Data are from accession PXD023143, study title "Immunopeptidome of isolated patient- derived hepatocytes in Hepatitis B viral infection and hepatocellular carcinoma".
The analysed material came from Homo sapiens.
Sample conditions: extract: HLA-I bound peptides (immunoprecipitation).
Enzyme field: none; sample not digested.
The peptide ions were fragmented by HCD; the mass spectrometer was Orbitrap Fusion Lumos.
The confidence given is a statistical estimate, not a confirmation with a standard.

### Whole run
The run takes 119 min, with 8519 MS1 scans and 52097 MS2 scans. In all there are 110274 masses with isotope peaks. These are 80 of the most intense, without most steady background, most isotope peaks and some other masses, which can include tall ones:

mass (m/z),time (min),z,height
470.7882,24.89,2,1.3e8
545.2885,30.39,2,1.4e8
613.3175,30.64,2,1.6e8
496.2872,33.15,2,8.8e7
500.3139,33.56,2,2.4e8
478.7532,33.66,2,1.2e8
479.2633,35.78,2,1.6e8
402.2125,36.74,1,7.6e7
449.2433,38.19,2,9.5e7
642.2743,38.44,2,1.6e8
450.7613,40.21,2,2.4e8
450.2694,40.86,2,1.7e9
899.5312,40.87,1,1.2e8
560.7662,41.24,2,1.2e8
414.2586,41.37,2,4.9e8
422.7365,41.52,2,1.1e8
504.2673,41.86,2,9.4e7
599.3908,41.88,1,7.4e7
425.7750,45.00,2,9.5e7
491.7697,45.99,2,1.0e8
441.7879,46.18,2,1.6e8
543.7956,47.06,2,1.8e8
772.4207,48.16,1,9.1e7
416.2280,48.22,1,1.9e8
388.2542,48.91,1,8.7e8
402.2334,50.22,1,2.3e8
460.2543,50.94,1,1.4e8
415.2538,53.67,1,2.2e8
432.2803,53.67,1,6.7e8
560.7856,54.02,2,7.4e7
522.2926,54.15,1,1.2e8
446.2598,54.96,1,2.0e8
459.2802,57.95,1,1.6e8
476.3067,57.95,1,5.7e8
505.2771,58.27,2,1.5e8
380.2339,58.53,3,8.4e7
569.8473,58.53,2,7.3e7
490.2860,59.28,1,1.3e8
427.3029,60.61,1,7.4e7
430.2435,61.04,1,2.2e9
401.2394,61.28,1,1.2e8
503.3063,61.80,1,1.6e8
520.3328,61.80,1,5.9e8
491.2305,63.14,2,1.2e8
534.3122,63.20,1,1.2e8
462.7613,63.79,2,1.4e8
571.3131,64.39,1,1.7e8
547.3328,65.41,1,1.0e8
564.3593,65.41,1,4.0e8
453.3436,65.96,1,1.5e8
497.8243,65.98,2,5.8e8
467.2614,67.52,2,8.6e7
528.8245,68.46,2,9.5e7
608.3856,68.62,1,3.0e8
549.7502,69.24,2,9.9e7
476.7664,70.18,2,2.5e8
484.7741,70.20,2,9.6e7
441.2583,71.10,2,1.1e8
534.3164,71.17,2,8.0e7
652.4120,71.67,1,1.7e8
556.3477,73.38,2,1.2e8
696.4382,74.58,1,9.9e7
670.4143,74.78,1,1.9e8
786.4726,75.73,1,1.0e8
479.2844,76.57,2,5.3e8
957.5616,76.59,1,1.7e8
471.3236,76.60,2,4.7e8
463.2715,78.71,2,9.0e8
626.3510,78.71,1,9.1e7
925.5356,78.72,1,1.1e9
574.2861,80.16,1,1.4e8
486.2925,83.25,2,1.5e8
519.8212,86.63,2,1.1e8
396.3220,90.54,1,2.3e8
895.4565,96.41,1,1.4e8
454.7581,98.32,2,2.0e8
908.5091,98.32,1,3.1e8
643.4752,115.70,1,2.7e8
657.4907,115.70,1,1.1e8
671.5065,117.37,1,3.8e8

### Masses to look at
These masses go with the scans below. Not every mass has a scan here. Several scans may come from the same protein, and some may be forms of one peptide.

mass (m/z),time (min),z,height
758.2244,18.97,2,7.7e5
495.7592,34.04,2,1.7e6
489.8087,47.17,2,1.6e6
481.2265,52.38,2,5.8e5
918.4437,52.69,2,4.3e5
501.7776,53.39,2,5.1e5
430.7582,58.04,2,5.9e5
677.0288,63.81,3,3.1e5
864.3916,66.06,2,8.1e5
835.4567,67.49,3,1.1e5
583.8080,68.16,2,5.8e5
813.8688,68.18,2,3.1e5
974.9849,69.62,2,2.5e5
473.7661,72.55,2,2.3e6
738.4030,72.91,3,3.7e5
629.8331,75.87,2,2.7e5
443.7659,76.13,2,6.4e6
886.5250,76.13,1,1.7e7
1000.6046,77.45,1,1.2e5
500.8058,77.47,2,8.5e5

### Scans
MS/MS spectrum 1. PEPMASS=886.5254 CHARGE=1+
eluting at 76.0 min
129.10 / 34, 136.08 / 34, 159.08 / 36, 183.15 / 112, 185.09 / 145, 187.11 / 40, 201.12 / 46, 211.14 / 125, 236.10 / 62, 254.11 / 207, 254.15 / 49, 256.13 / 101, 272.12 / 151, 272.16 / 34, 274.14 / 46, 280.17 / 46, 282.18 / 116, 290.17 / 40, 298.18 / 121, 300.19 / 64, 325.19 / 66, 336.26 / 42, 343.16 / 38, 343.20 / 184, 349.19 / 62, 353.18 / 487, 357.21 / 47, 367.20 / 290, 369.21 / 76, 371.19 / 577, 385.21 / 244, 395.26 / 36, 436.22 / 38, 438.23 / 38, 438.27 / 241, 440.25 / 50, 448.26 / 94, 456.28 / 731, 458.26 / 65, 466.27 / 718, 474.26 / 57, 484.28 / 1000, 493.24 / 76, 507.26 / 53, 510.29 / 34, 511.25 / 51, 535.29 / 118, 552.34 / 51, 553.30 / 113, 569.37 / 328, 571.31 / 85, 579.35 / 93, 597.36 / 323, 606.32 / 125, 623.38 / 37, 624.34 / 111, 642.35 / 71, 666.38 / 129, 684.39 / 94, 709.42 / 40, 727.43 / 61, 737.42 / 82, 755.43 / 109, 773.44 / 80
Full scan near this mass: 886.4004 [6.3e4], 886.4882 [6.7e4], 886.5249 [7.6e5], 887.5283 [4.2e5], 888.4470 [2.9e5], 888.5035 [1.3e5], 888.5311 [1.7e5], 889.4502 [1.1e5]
Ions assigned:
ion	m/z
y3 +SAI	290.17
y8	773.44
b2 +LP	211.14
b3 +S	298.18
b4 +S	385.21
b5 +V	484.28
b6 +I	597.36
b7 +S	684.39
b8 +A	755.43
y3-H2O	272.16
b4-H2O	367.20
b5-H2O	466.27
b6-H2O	579.35
b7-H2O	666.38
b8-H2O	737.42
a2	183.15
a4	357.21
a5	456.28
a6	569.37
a8	727.43
internal PSS-H2O	254.11
internal SSV-H2O	256.13
internal PSS	272.12
internal SSV	274.14
internal SVI-H2O	282.18
internal SVI	300.19
internal PSSV	371.19
internal PSSVIS	571.31
Putative peptide: LPSSVISAI
How sure: 0.99
Close rivals: none close

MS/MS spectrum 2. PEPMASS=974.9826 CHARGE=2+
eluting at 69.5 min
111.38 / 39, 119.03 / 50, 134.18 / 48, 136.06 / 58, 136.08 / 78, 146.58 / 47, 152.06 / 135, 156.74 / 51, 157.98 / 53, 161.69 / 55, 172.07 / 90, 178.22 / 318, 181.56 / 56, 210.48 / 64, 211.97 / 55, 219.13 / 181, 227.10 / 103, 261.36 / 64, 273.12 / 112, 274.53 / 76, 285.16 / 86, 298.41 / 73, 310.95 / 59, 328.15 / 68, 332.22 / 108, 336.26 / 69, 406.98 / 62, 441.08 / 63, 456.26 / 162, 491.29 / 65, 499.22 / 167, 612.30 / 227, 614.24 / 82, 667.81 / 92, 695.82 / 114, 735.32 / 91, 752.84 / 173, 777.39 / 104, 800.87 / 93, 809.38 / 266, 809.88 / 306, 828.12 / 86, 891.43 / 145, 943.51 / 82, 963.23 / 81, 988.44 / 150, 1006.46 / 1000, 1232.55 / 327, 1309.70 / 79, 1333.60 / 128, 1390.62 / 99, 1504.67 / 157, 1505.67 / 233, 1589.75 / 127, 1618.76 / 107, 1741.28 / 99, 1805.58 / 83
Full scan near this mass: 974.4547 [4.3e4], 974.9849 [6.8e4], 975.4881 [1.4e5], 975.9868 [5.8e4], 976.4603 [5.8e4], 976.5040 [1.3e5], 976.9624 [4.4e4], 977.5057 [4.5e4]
Ions assigned:
ion	m/z
y2 +SL	219.13
y3 +I	332.22
y9	943.51
b4	456.26
b7 +TGY	777.39
b8 +N	891.43
b9 +D	1006.46
b11 +PE	1232.55
b12 +T	1333.60
b13 +G	1390.62
b13++	695.82
b14 +N	1504.67
b14++	752.84
b15++ +I	809.38
b9-H2O	988.44
internal GN	172.07
internal PE	227.10
internal TGN	273.12
internal GNI	285.16
internal PETGN	499.22
internal PETGNI	612.30
immonium Y	136.08
b15++ 13C	809.88
b14 13C	1505.67
Putative peptide: ERAVTGYNDPETGNIISL
How sure: 0.99
Close rivals: none close

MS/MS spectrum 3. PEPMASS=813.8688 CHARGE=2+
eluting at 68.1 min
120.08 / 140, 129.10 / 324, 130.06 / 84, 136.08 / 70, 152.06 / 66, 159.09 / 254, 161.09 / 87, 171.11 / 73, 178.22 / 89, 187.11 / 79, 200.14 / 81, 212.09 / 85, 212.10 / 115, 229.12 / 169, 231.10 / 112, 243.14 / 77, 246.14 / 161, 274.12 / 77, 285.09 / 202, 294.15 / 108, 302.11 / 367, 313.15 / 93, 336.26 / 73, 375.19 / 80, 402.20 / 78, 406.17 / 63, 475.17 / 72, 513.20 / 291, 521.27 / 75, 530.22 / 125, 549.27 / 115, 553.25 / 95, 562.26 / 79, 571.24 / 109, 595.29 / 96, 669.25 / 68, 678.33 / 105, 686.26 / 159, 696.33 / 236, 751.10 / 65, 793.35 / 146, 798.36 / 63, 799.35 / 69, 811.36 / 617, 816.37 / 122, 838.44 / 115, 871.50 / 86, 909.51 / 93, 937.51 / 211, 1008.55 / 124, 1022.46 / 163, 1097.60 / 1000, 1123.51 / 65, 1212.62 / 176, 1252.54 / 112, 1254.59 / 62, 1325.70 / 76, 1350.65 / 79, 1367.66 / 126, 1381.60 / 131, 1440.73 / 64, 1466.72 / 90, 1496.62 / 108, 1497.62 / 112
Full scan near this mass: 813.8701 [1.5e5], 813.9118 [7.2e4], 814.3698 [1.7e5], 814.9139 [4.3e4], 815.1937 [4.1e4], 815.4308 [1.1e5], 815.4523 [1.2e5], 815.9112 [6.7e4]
Ions assigned:
ion	m/z
y2 +NL	246.14
y3 +E	375.19
y7	816.37
b4	402.20
b5 +F	549.27
b6 +F	696.33
b7 +D	811.36
b9 +PN	1022.46
b10 +T	1123.51
b10++	562.26
b11 +E	1252.54
b12 +E	1381.60
y2-NH3	229.12
y7-H2O	798.36
y7-NH3	799.35
b6-H2O	678.33
b7-H2O	793.35
b10-H2O++	553.25
a5	521.27
internal PNT	313.15
internal PNTEE	571.24
immonium F	120.08
Putative peptide: DTKGFFDPNTEENL
How sure: 0.99
Close rivals: none close

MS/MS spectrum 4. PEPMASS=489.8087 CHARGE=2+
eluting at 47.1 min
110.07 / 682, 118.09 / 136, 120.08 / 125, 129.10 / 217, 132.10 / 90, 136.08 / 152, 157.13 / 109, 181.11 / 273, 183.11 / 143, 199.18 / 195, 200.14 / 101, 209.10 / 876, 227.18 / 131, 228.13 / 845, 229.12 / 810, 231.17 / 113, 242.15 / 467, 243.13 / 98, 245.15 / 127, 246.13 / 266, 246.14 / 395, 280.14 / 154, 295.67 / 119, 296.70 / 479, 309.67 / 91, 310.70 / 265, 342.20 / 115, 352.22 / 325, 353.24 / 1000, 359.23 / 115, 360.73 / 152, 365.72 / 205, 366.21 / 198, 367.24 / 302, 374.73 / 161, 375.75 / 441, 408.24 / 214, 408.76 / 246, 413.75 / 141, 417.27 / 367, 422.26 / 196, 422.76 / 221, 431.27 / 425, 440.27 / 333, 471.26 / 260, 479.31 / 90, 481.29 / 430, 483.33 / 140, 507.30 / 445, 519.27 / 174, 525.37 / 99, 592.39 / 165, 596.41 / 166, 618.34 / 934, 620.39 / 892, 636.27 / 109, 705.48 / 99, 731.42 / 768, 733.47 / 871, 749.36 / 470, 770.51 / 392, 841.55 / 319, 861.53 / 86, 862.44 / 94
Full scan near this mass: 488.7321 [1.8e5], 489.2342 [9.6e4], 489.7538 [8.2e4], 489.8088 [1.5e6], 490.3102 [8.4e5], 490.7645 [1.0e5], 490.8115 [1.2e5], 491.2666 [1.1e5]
Ions assigned:
ion	m/z
y1 +V	118.09
y2 +Q	246.14
y3 +L	359.23
y7	770.51
y8 +A	841.55
b2 +HA	209.10
b3 +A	280.14
b4 +K	408.24
b5 +V	507.30
b6 +I	620.39
b6++	310.70
b7 +L	733.47
b7++	367.24
b8 +Q	861.53
b8++	431.27
y2-H2O	228.13
y2-NH3	229.12
y3-NH3	342.20
b5-H2O++	245.15
b8-H2O++	422.26
b8-NH3++	422.76
a2	181.11
a5	479.31
a6	592.39
a7	705.48
p-NH3++	481.29
internal IL-CO	199.18
internal AK	200.14
internal IL	227.18
internal LQ	242.15
immonium H	110.07
Putative peptide: HAAKVILQV
How sure: 0.99
Close rivals: none close

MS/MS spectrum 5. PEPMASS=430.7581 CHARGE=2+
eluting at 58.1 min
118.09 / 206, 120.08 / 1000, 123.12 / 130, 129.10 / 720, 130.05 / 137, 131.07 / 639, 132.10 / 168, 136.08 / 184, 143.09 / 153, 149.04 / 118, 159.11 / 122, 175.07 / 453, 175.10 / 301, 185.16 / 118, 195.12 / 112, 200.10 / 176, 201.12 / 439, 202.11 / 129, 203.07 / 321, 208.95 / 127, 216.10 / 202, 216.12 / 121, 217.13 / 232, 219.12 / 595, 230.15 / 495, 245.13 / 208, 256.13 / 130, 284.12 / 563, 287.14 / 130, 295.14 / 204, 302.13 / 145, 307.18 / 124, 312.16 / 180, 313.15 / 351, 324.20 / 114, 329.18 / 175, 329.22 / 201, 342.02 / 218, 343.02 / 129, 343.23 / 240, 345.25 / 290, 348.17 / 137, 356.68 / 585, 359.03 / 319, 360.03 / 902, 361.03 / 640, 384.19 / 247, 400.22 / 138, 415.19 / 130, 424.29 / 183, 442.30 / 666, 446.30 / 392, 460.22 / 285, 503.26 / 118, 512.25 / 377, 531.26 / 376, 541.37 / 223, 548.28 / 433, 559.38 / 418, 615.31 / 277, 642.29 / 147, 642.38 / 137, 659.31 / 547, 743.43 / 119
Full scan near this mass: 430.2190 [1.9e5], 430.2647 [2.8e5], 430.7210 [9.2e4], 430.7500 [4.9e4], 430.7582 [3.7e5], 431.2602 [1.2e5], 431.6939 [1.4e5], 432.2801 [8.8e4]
Ions assigned:
ion	m/z
y1 +V	118.09
y3 +KV	345.25
y4 +T	446.30
y5 +L	559.38
b2 +DS	203.07
b3 +V	302.13
b7	743.43
y5-H2O	541.37
b3-H2O	284.12
a2	175.07
Putative peptide: DSVLTKVV
How sure: 0.98
Close rivals: none close

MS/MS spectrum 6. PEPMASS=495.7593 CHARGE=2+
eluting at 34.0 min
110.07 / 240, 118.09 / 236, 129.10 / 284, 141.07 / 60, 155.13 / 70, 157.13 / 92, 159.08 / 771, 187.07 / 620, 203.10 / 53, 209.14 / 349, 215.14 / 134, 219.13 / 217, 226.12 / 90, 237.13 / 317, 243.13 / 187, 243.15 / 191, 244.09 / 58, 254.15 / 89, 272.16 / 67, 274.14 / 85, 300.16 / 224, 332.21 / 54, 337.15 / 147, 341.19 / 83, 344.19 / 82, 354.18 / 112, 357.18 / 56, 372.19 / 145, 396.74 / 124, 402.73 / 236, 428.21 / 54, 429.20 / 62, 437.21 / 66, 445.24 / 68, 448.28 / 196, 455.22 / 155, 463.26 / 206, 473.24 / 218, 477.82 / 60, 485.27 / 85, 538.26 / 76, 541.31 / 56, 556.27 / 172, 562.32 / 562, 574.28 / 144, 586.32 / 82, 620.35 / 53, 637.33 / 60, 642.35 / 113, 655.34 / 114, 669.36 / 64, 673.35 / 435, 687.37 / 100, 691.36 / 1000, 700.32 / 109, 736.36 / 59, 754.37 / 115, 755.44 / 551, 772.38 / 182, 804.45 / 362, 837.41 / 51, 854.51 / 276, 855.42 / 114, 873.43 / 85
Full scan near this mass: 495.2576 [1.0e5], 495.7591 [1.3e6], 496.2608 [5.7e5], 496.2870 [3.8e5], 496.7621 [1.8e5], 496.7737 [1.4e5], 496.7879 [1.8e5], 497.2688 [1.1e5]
Ions assigned:
ion	m/z
y1 +V	118.09
y2 +T	219.13
y4 +KT	448.28
y5 +N	562.32
y6 +E	691.36
y7 +I	804.45
y7++	402.73
b2 +DA	187.07
b3 +I	300.16
b4 +E	429.20
b7 +NKT	772.38
b8 +T	873.43
y6-H2O	673.35
b7-H2O	754.37
b8-H2O	855.42
b8-H2O++	428.21
a2	159.08
a3	272.16
internal TT	203.10
internal IE-CO	215.14
internal IE	243.13
internal NK	243.15
internal EN	244.09
internal NKT	344.19
internal ENK-H2O	354.18
internal IEN	357.18
internal ENK	372.19
internal NKTT	445.24
internal ENKT	473.24
internal IENK	485.27
Putative peptide: DAIENKTTV
How sure: 0.99
Close rivals: none close

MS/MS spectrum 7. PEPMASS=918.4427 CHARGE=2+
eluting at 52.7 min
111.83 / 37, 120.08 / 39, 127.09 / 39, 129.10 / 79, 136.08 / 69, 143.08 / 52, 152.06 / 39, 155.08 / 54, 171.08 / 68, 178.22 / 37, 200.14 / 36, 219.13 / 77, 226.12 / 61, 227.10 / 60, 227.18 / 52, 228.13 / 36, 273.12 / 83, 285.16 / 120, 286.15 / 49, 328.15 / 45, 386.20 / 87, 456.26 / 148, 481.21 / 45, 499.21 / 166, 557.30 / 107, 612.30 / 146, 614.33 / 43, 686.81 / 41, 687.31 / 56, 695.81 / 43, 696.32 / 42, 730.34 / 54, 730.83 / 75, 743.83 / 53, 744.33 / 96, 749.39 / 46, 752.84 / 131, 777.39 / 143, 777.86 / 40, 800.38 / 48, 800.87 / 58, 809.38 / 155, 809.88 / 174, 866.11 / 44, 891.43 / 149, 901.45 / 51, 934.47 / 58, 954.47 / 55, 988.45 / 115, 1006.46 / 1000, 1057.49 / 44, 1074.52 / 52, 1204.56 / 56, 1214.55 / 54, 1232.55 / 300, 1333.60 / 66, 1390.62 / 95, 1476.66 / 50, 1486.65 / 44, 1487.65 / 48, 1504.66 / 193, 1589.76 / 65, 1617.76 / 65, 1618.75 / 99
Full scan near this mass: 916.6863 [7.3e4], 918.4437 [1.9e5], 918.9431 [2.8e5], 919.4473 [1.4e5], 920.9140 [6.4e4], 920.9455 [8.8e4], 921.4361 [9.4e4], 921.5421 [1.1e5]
Relative to scan 2, the neutral mass is about 113.08 Da lighter. The peaks in common include scan 2's b9, b11, b12, b13, b13++, b14, b14++ and b15++. Shifted by that mass: that scan's y3 to 219.13 (y2 here).
Ions assigned:
ion	m/z
y2 +IS	219.13
b2 +ER	286.15
b4 +AV	456.26
b5 +T	557.30
b6 +G	614.33
b7 +Y	777.39
b8 +N	891.43
b9 +D	1006.46
b11 +PE	1232.55
b12 +T	1333.60
b13 +G	1390.62
b13++	695.81
b14 +N	1504.66
b14++	752.84
b15 +I	1617.76
b15++	809.38
y11-H2O	1204.56
b9-H2O	988.45
b11-H2O	1214.55
b13-H2O++	686.81
b14-H2O	1486.65
b14-NH3	1487.65
b14-H2O++	743.83
b14-NH3++	744.33
b15-H2O++	800.38
b15-NH3++	800.87
a7	749.39
a15	1589.76
internal NI-CO	200.14
internal PE	227.10
internal II	227.18
internal NI	228.13
internal TGN	273.12
internal GNI	285.16
internal PET	328.15
internal TGNI	386.20
internal PETGN	499.21
internal PETGNI	612.30
immonium Y	136.08
b13-H2O++ 13C	687.31
b15++ 13C	809.88
b15 13C	1618.75
Putative peptide: ERAVTGYNDPETGNIIS
How sure: 0.99
Close rivals: none close

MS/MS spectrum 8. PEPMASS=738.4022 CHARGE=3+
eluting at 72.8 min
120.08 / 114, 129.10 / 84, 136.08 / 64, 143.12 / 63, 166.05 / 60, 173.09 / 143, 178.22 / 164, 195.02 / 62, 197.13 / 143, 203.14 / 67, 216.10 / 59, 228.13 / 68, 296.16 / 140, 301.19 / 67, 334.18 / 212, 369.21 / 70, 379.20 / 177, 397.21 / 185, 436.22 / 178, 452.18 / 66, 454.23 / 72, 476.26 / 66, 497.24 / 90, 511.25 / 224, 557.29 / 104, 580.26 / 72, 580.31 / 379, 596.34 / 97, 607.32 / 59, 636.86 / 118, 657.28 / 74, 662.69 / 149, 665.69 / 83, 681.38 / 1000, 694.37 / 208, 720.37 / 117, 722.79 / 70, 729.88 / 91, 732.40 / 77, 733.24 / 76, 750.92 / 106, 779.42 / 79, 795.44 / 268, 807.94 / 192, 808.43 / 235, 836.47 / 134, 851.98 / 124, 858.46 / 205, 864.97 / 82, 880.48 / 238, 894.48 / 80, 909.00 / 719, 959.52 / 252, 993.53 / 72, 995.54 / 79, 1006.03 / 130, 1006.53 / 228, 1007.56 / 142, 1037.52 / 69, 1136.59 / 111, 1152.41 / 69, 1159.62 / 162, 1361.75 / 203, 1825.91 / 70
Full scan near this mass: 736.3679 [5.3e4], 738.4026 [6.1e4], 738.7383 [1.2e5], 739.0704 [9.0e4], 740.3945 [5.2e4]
Ions assigned:
ion	m/z
y2 +IA	203.14
y9	1007.56
y12 +PKE	1361.75
y12++	681.38
y14++ +ID	795.44
y15++ +I	851.98
y16++ +G	880.48
y17++ +G	909.00
y18++ +T	959.52
b3 +[Gln->pyro-Glu]-QIA	296.16
b4 +T	397.21
b5 +G	454.23
b6 +G	511.25
b19++	1006.03
y13-H2O++	729.88
b4-H2O	379.20
b5-H2O	436.22
a2	197.13
a4	369.21
p-H2O+++	732.40
internal AT	173.09
internal TGG	216.10
internal GGI	228.13
b19++ 13C	1006.53
Putative peptide: [Gln->pyro-Glu]-QIATGGIIDPKESHRLPVDIA
How sure: 0.90
Close rivals: none close

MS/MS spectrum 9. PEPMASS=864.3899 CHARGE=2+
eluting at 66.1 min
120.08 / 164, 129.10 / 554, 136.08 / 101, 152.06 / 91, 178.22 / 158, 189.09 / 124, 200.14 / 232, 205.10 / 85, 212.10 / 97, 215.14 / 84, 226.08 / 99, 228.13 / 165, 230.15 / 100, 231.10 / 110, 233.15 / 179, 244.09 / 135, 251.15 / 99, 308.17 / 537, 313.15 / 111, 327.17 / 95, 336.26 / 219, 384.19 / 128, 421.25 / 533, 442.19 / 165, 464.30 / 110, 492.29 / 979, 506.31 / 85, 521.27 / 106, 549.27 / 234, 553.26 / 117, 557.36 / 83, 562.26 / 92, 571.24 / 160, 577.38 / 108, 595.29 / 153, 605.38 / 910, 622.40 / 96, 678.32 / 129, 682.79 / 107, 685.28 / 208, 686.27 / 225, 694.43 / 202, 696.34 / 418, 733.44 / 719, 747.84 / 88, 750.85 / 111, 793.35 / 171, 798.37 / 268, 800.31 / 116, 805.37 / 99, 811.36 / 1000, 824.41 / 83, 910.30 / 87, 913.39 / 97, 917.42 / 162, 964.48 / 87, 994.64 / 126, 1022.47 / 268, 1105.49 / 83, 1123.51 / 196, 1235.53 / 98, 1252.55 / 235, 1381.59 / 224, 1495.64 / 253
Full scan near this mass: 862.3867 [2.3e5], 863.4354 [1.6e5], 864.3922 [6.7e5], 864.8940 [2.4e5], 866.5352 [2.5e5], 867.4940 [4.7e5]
Against scan 3, the neutral mass is about 101.04 Da heavier. Recurring here: that scan's b5, b6, b7, b9, b10, b10++, b11 and b12. Moved by the same mass: scan 3's y7 to 917.42 (y8 here).
Ions assigned:
ion	m/z
y2 +LT	233.15
y8	917.42
b5	549.27
b6 +F	696.34
b7 +D	811.36
b9 +PN	1022.47
b10 +T	1123.51
b10++	562.26
b11 +E	1252.55
b12 +E	1381.59
b13 +N	1495.64
y2-H2O	215.14
y13-NH3++	747.84
y14-NH3++	798.37
b3-H2O	327.17
b4-H2O	384.19
b6-H2O	678.32
b7-H2O	793.35
b10-H2O	1105.49
b10-H2O++	553.26
b11-NH3	1235.53
b12-NH3++	682.79
a2	189.09
a5	521.27
internal PNT	313.15
internal PNTE	442.19
internal PNTEE	571.24
internal PNTEEN	685.28
immonium F	120.08
Putative peptide: DTKGFFDPNTEENLT
How sure: 0.99
Close rivals: none close

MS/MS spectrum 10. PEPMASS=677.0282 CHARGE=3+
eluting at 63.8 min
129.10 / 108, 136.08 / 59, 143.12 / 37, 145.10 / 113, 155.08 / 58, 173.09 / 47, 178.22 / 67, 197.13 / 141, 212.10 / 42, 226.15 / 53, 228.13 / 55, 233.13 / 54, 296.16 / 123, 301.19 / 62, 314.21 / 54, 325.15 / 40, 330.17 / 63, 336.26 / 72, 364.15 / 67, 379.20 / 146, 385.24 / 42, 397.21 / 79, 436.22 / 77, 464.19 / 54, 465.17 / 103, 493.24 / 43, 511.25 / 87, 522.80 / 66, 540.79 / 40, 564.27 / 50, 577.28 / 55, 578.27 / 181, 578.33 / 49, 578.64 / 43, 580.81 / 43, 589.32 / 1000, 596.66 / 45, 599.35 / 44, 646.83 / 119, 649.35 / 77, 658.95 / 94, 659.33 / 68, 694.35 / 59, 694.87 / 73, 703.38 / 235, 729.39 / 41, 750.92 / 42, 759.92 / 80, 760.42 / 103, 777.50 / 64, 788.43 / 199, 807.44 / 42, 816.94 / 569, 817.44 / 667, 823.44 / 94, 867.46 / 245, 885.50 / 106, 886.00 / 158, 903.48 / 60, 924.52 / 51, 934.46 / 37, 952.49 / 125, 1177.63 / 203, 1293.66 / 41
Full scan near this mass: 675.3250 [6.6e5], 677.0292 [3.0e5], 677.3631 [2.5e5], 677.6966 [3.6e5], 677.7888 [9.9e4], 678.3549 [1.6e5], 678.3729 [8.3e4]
Compared with scan 8, this peptide measures about 184.12 Da lighter. The peaks in common include scan 8's b3, b4 and b6. Moved by the same mass, divided by the ion's charge: scan 8's y9 to 823.44 (y7 here), y12 to 1177.63 (y10 here), y12++ to 589.32 (y10++ here), y14++ to 703.38 (y12++ here), y15++ to 759.92 (y13++ here).
Ions assigned:
ion	m/z
y3 +PVD	330.17
y5 +RL	599.35
y7 +SH	823.44
y8 +E	952.49
y9++ +K	540.79
y10 +P	1177.63
y10++	589.32
y11++ +D	646.83
y12++ +I	703.38
y13++ +I	759.92
y14++ +G	788.43
y15++ +G	816.94
y16++ +T	867.46
y16+++	578.64
b3 +[Gln->pyro-Glu]-QIA	296.16
b4 +T	397.21
b6 +GG	511.25
b13	1293.66
y8-H2O	934.46
y10-NH3++	580.81
y12-NH3++	694.87
b4-H2O	379.20
b5-H2O	436.22
b6-H2O	493.24
a2	197.13
internal AT-CO	145.10
internal AT-H2O	155.08
internal AT	173.09
internal PK	226.15
internal GGI	228.13
y13++ 13C	760.42
y15++ 13C	817.44
Putative peptide: [Gln->pyro-Glu]-QIATGGIIDPKESHRLPVD
How sure: 0.99
Close rivals: none close

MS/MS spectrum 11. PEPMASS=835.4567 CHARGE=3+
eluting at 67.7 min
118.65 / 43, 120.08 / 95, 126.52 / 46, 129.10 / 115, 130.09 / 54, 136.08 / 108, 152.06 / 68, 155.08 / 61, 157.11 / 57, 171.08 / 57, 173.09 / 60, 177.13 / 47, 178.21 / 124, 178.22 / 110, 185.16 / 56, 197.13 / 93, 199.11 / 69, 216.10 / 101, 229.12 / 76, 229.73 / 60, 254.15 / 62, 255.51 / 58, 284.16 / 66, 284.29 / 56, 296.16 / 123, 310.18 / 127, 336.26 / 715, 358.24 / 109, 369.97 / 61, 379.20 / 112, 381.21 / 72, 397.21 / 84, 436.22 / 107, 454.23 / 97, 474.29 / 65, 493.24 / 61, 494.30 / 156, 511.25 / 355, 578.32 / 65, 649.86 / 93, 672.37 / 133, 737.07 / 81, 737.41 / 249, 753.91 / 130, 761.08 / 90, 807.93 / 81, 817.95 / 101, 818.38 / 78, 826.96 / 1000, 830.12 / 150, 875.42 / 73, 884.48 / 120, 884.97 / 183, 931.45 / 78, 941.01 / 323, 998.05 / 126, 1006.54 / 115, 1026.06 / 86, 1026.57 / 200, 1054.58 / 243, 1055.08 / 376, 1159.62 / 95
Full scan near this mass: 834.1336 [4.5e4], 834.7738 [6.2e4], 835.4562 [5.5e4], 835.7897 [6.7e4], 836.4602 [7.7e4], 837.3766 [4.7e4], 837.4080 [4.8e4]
Compared with scan 8, the neutral mass is about 291.16 Da heavier. Recurring here: scan 8's b3, b4, b5 and b6. Moved by the same mass, divided by the ion's charge: that scan's y2 to 494.30 (y4 here), y12++ to 826.96 (y14++ here), y14++ to 941.01 (y16++ here), y16++ to 1026.06 (y18++ here), y17++ to 1054.58 (y19++ here).
Ions assigned:
ion	m/z
y2 +YK	310.18
y3 +A	381.21
y4 +I	494.30
y11++	649.86
y14++ +PKE	826.96
y15++ +D	884.48
y16++ +I	941.01
y18++ +GI	1026.06
y19++ +G	1054.58
y20+++ +T	737.07
b3 +[Gln->pyro-Glu]-QIA	296.16
b4 +T	397.21
b5 +G	454.23
b6 +G	511.25
b8 +II	737.41
y1-H2O	129.10
y1-NH3	130.09
y14-H2O++	817.95
b4-H2O	379.20
b5-H2O	436.22
b6-H2O	493.24
a2	197.13
internal AT-H2O	155.08
internal AT	173.09
internal TGG	216.10
internal ID	229.12
immonium Y	136.08
y18++ 13C	1026.57
y19++ 13C	1055.08
Putative peptide: [Gln->pyro-Glu]-QIATGGIIDPKESHRLPVDIAYK
How sure: 0.99
Close rivals: none close

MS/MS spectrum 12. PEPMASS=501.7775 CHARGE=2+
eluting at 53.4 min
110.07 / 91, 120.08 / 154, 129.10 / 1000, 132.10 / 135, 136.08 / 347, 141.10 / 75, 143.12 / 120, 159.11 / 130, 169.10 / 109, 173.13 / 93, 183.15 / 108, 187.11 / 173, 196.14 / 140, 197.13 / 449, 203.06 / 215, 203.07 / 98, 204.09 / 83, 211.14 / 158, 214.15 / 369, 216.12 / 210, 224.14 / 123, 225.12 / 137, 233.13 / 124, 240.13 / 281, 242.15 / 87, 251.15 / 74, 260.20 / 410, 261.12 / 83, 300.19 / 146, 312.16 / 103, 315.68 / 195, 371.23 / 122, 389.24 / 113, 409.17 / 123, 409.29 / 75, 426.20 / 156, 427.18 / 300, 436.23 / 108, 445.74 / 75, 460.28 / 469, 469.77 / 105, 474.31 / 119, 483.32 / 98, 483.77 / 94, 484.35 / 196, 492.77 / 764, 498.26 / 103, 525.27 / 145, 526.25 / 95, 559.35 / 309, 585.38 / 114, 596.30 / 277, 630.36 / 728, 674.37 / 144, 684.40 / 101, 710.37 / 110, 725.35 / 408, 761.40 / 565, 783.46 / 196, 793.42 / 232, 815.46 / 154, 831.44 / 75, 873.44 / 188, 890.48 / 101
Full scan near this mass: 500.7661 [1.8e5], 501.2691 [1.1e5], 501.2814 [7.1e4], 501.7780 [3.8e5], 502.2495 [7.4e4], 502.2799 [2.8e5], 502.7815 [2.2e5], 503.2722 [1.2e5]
Ions assigned:
ion	m/z
y1 +L	132.10
y2 +K	260.20
y3 +E	389.24
y4 +A	460.28
y5 +V	559.35
y6 +D	674.37
y7 +S	761.40
b2 +QL	242.15
b8++	436.23
y3-H2O	371.23
b2-H2O	224.14
b2-NH3	225.12
b3-NH3	312.16
b4-H2O	426.20
b4-NH3	427.18
b5-H2O	525.27
b5-NH3	526.25
b6-H2O	596.30
b7-H2O	725.35
a2	214.15
p-H2O++	492.77
internal SD	203.07
Putative peptide: QLSDVAEKL
How sure: 0.99
Close rivals: none close

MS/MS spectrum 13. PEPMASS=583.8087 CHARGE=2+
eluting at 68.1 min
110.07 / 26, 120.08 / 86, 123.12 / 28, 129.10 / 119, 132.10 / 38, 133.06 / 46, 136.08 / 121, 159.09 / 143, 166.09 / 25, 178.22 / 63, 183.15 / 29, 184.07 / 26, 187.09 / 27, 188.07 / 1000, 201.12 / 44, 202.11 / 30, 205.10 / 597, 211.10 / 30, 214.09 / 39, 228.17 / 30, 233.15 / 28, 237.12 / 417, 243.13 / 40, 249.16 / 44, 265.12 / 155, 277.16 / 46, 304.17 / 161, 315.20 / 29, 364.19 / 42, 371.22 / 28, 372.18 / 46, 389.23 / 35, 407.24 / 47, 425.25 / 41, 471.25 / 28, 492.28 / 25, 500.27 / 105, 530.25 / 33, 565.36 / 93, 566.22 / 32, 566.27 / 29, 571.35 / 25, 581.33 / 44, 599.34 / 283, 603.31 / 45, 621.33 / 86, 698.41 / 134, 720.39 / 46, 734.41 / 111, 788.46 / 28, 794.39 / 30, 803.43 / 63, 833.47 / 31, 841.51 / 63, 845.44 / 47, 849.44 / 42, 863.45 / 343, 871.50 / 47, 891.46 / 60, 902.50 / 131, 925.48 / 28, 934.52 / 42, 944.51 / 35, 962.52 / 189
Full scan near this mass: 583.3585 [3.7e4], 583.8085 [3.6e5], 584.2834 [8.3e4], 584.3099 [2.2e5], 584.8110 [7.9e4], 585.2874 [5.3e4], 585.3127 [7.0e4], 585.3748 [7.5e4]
Ions assigned:
ion	m/z
y1 +W	205.10
y2 +V	304.17
y6	803.43
y7 +V	902.50
b2 +TY	265.12
b3 +V	364.19
b4 +K	492.28
b5 +E	621.33
b6 +I	734.41
b7 +E	863.45
b8 +V	962.52
y1-H2O	187.09
b5-H2O	603.31
b7-H2O	845.44
b8-H2O	944.51
a2	237.12
a8	934.52
internal VK	228.17
internal EI	243.13
internal EIE	372.18
internal EIEV	471.25
internal KEIE	500.27
immonium Y	136.08
immonium W	159.09
Putative peptide: TYVKEIEVW
How sure: 0.99
Close rivals: none close

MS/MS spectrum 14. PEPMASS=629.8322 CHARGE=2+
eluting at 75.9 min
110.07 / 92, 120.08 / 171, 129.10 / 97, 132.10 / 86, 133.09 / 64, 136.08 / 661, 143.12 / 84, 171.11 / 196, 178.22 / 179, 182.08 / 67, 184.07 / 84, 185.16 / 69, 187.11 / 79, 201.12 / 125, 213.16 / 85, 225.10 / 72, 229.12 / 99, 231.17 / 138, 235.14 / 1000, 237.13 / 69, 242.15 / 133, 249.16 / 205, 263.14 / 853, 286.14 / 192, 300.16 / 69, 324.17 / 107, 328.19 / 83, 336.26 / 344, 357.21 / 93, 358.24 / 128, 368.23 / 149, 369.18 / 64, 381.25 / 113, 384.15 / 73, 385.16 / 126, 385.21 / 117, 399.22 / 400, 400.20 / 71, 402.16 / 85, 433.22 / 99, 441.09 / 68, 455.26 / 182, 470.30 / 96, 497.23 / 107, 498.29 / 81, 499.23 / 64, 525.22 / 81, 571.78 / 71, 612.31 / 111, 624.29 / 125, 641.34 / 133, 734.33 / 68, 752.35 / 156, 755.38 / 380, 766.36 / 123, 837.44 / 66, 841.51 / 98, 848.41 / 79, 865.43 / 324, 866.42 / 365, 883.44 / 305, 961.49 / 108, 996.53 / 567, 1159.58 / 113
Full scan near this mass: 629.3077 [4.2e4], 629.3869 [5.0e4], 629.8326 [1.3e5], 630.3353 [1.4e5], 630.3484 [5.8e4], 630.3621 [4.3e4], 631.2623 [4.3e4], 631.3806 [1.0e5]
Ions assigned:
ion	m/z
y1 +L	132.10
y2 +V	231.17
y3 +H	368.23
y4 +S	455.26
y5 +W	641.34
y6 +N	755.38
y7 +Q	883.44
y8 +L	996.53
y9 +Y	1159.58
b2 +VY	263.14
y2-H2O	213.16
y7-H2O	865.43
y7-H2O++	433.22
y9-NH3++	571.78
a2	235.14
internal SH	225.10
internal HV	237.13
internal LQ	242.15
internal SHV	324.17
internal NWSH	525.22
immonium H	110.07
immonium Y	136.08
Putative peptide: VYLQNWSHVL
How sure: 0.99
Close rivals: none close

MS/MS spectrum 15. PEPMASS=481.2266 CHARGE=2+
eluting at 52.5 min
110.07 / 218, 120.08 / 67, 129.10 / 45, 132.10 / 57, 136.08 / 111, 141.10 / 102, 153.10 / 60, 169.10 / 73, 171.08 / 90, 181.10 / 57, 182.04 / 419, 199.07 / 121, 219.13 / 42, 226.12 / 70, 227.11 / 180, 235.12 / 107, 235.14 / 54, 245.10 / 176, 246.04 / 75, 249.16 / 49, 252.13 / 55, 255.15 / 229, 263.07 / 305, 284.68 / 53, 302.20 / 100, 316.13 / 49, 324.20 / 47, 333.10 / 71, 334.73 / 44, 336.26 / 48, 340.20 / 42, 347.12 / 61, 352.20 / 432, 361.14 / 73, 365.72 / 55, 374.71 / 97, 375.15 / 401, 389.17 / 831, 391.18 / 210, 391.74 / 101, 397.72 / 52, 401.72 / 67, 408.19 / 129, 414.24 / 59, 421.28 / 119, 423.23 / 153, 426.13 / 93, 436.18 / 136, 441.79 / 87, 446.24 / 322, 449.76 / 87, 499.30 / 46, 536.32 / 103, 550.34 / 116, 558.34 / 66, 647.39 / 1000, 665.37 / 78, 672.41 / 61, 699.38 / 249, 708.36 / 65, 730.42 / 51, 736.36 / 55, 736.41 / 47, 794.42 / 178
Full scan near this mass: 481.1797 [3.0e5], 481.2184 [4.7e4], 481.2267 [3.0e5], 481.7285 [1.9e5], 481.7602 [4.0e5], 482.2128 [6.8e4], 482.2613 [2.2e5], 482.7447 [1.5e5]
Ions assigned:
ion	m/z
y2 +HV	255.15
y3 +P	352.20
y4 +A	423.23
y5 +L	536.32
y6 +Y	699.38
b2 +DM[Oxidation]	263.07
b3 +Y	426.13
b2-CH4SO	199.07
immonium H	110.07
immonium Y	136.08
Putative peptide: DM[Oxidation]YLAPHV
How sure: 0.99
Close rivals: none close
Further peaks fit a co-eluting peptide: APM[Oxidation]PPIIHA/2 at m/z 481.76, with b2 169.10, y2 227.11, b3 316.13, y3 340.20, y5 550.34, y6 647.39, y7 794.42

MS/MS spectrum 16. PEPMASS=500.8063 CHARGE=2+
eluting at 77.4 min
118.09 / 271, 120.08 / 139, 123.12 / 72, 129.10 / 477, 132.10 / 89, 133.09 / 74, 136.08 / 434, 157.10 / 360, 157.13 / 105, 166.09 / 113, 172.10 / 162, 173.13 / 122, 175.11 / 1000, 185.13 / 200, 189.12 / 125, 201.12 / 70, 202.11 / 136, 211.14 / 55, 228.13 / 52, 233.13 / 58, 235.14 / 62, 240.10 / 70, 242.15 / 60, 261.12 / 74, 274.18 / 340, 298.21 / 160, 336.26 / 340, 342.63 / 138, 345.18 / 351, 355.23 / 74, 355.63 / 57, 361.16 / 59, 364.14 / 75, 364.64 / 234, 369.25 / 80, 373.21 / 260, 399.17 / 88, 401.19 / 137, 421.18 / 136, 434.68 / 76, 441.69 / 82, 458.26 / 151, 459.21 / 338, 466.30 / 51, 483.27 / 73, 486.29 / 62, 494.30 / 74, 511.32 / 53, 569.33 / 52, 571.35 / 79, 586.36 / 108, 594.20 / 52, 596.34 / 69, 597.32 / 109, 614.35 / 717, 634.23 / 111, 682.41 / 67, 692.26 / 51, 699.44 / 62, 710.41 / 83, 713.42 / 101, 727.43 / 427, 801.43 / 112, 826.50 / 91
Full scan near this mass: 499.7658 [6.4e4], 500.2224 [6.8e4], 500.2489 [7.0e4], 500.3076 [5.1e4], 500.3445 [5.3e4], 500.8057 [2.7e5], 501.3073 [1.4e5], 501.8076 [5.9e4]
Ions assigned:
ion	m/z
y1 +V	118.09
y2 +G	175.11
y3 +V	274.18
y6 +AQL	586.36
b5	486.29
b6 +Q	614.35
b7 +L	727.43
b8 +V	826.50
y2-H2O	157.10
y4-H2O	369.25
y6-NH3	569.33
b6-H2O	596.34
b6-NH3	597.32
b7-NH3	710.41
a7	699.44
internal LTSA	373.21
Putative peptide: LLTSAQLVGV
How sure: 0.99
Close rivals: none close

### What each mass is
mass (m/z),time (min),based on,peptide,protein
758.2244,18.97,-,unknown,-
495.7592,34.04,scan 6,DAIENKTTV,GNL3L
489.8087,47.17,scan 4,HAAKVILQV,RNF213
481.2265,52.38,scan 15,DM[Oxidation]YLAPHV,GPS1
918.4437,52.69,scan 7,ERAVTGYNDPETGNIIS,DSP
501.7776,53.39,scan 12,QLSDVAEKL,RNF213
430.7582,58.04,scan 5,DSVLTKVV,RNF213
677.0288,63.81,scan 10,[Gln->pyro-Glu]-QIATGGIIDPKESHRLPVD,DSP
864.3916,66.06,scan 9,DTKGFFDPNTEENLT,DSP (or a close relative)
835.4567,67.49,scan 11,[Gln->pyro-Glu]-QIATGGIIDPKESHRLPVDIAYK,DSP
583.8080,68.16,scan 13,TYVKEIEVW,RNF213
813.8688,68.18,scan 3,DTKGFFDPNTEENL,DSP (or a close relative)
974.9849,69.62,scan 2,ERAVTGYNDPETGNIISL,DSP
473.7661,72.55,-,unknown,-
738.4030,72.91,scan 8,[Gln->pyro-Glu]-QIATGGIIDPKESHRLPVDIA,DSP
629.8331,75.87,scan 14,VYLQNWSHVL,GPS1
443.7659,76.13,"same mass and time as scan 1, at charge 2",LPSSVISAI,RNF213
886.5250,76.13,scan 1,LPSSVISAI,RNF213
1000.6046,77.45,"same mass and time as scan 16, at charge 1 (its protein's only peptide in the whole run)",LLTSAQLVGV,SYNJ2 (rests on one peptide)
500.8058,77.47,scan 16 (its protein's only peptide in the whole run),LLTSAQLVGV,SYNJ2 (rests on one peptide)

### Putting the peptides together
- Scans 1, 4, 5, 12 and 13: 5 peptides of E3 ubiquitin-protein ligase RNF213 (RNF213, Q63HN8). These scans cover residues 931-939, 1086-1093, 1354-1362, 2584-2592 and 5003-5011 of its 5207 residues.
- Scans 2, 3, 7, 8, 9, 10 and 11: 7 peptides of Desmoplakin (DSP, P15924). These scans cover residues 2333-2350, 2371-2393 and 2411-2425 of its 2871 residues. 2 of the peptides could also come from a close relative.
- Scans 14 and 15: 2 peptides of COP9 signalosome complex subunit 1 (GPS1, Q13098). These scans cover residues 210-219 and 355-362 of its 491 residues.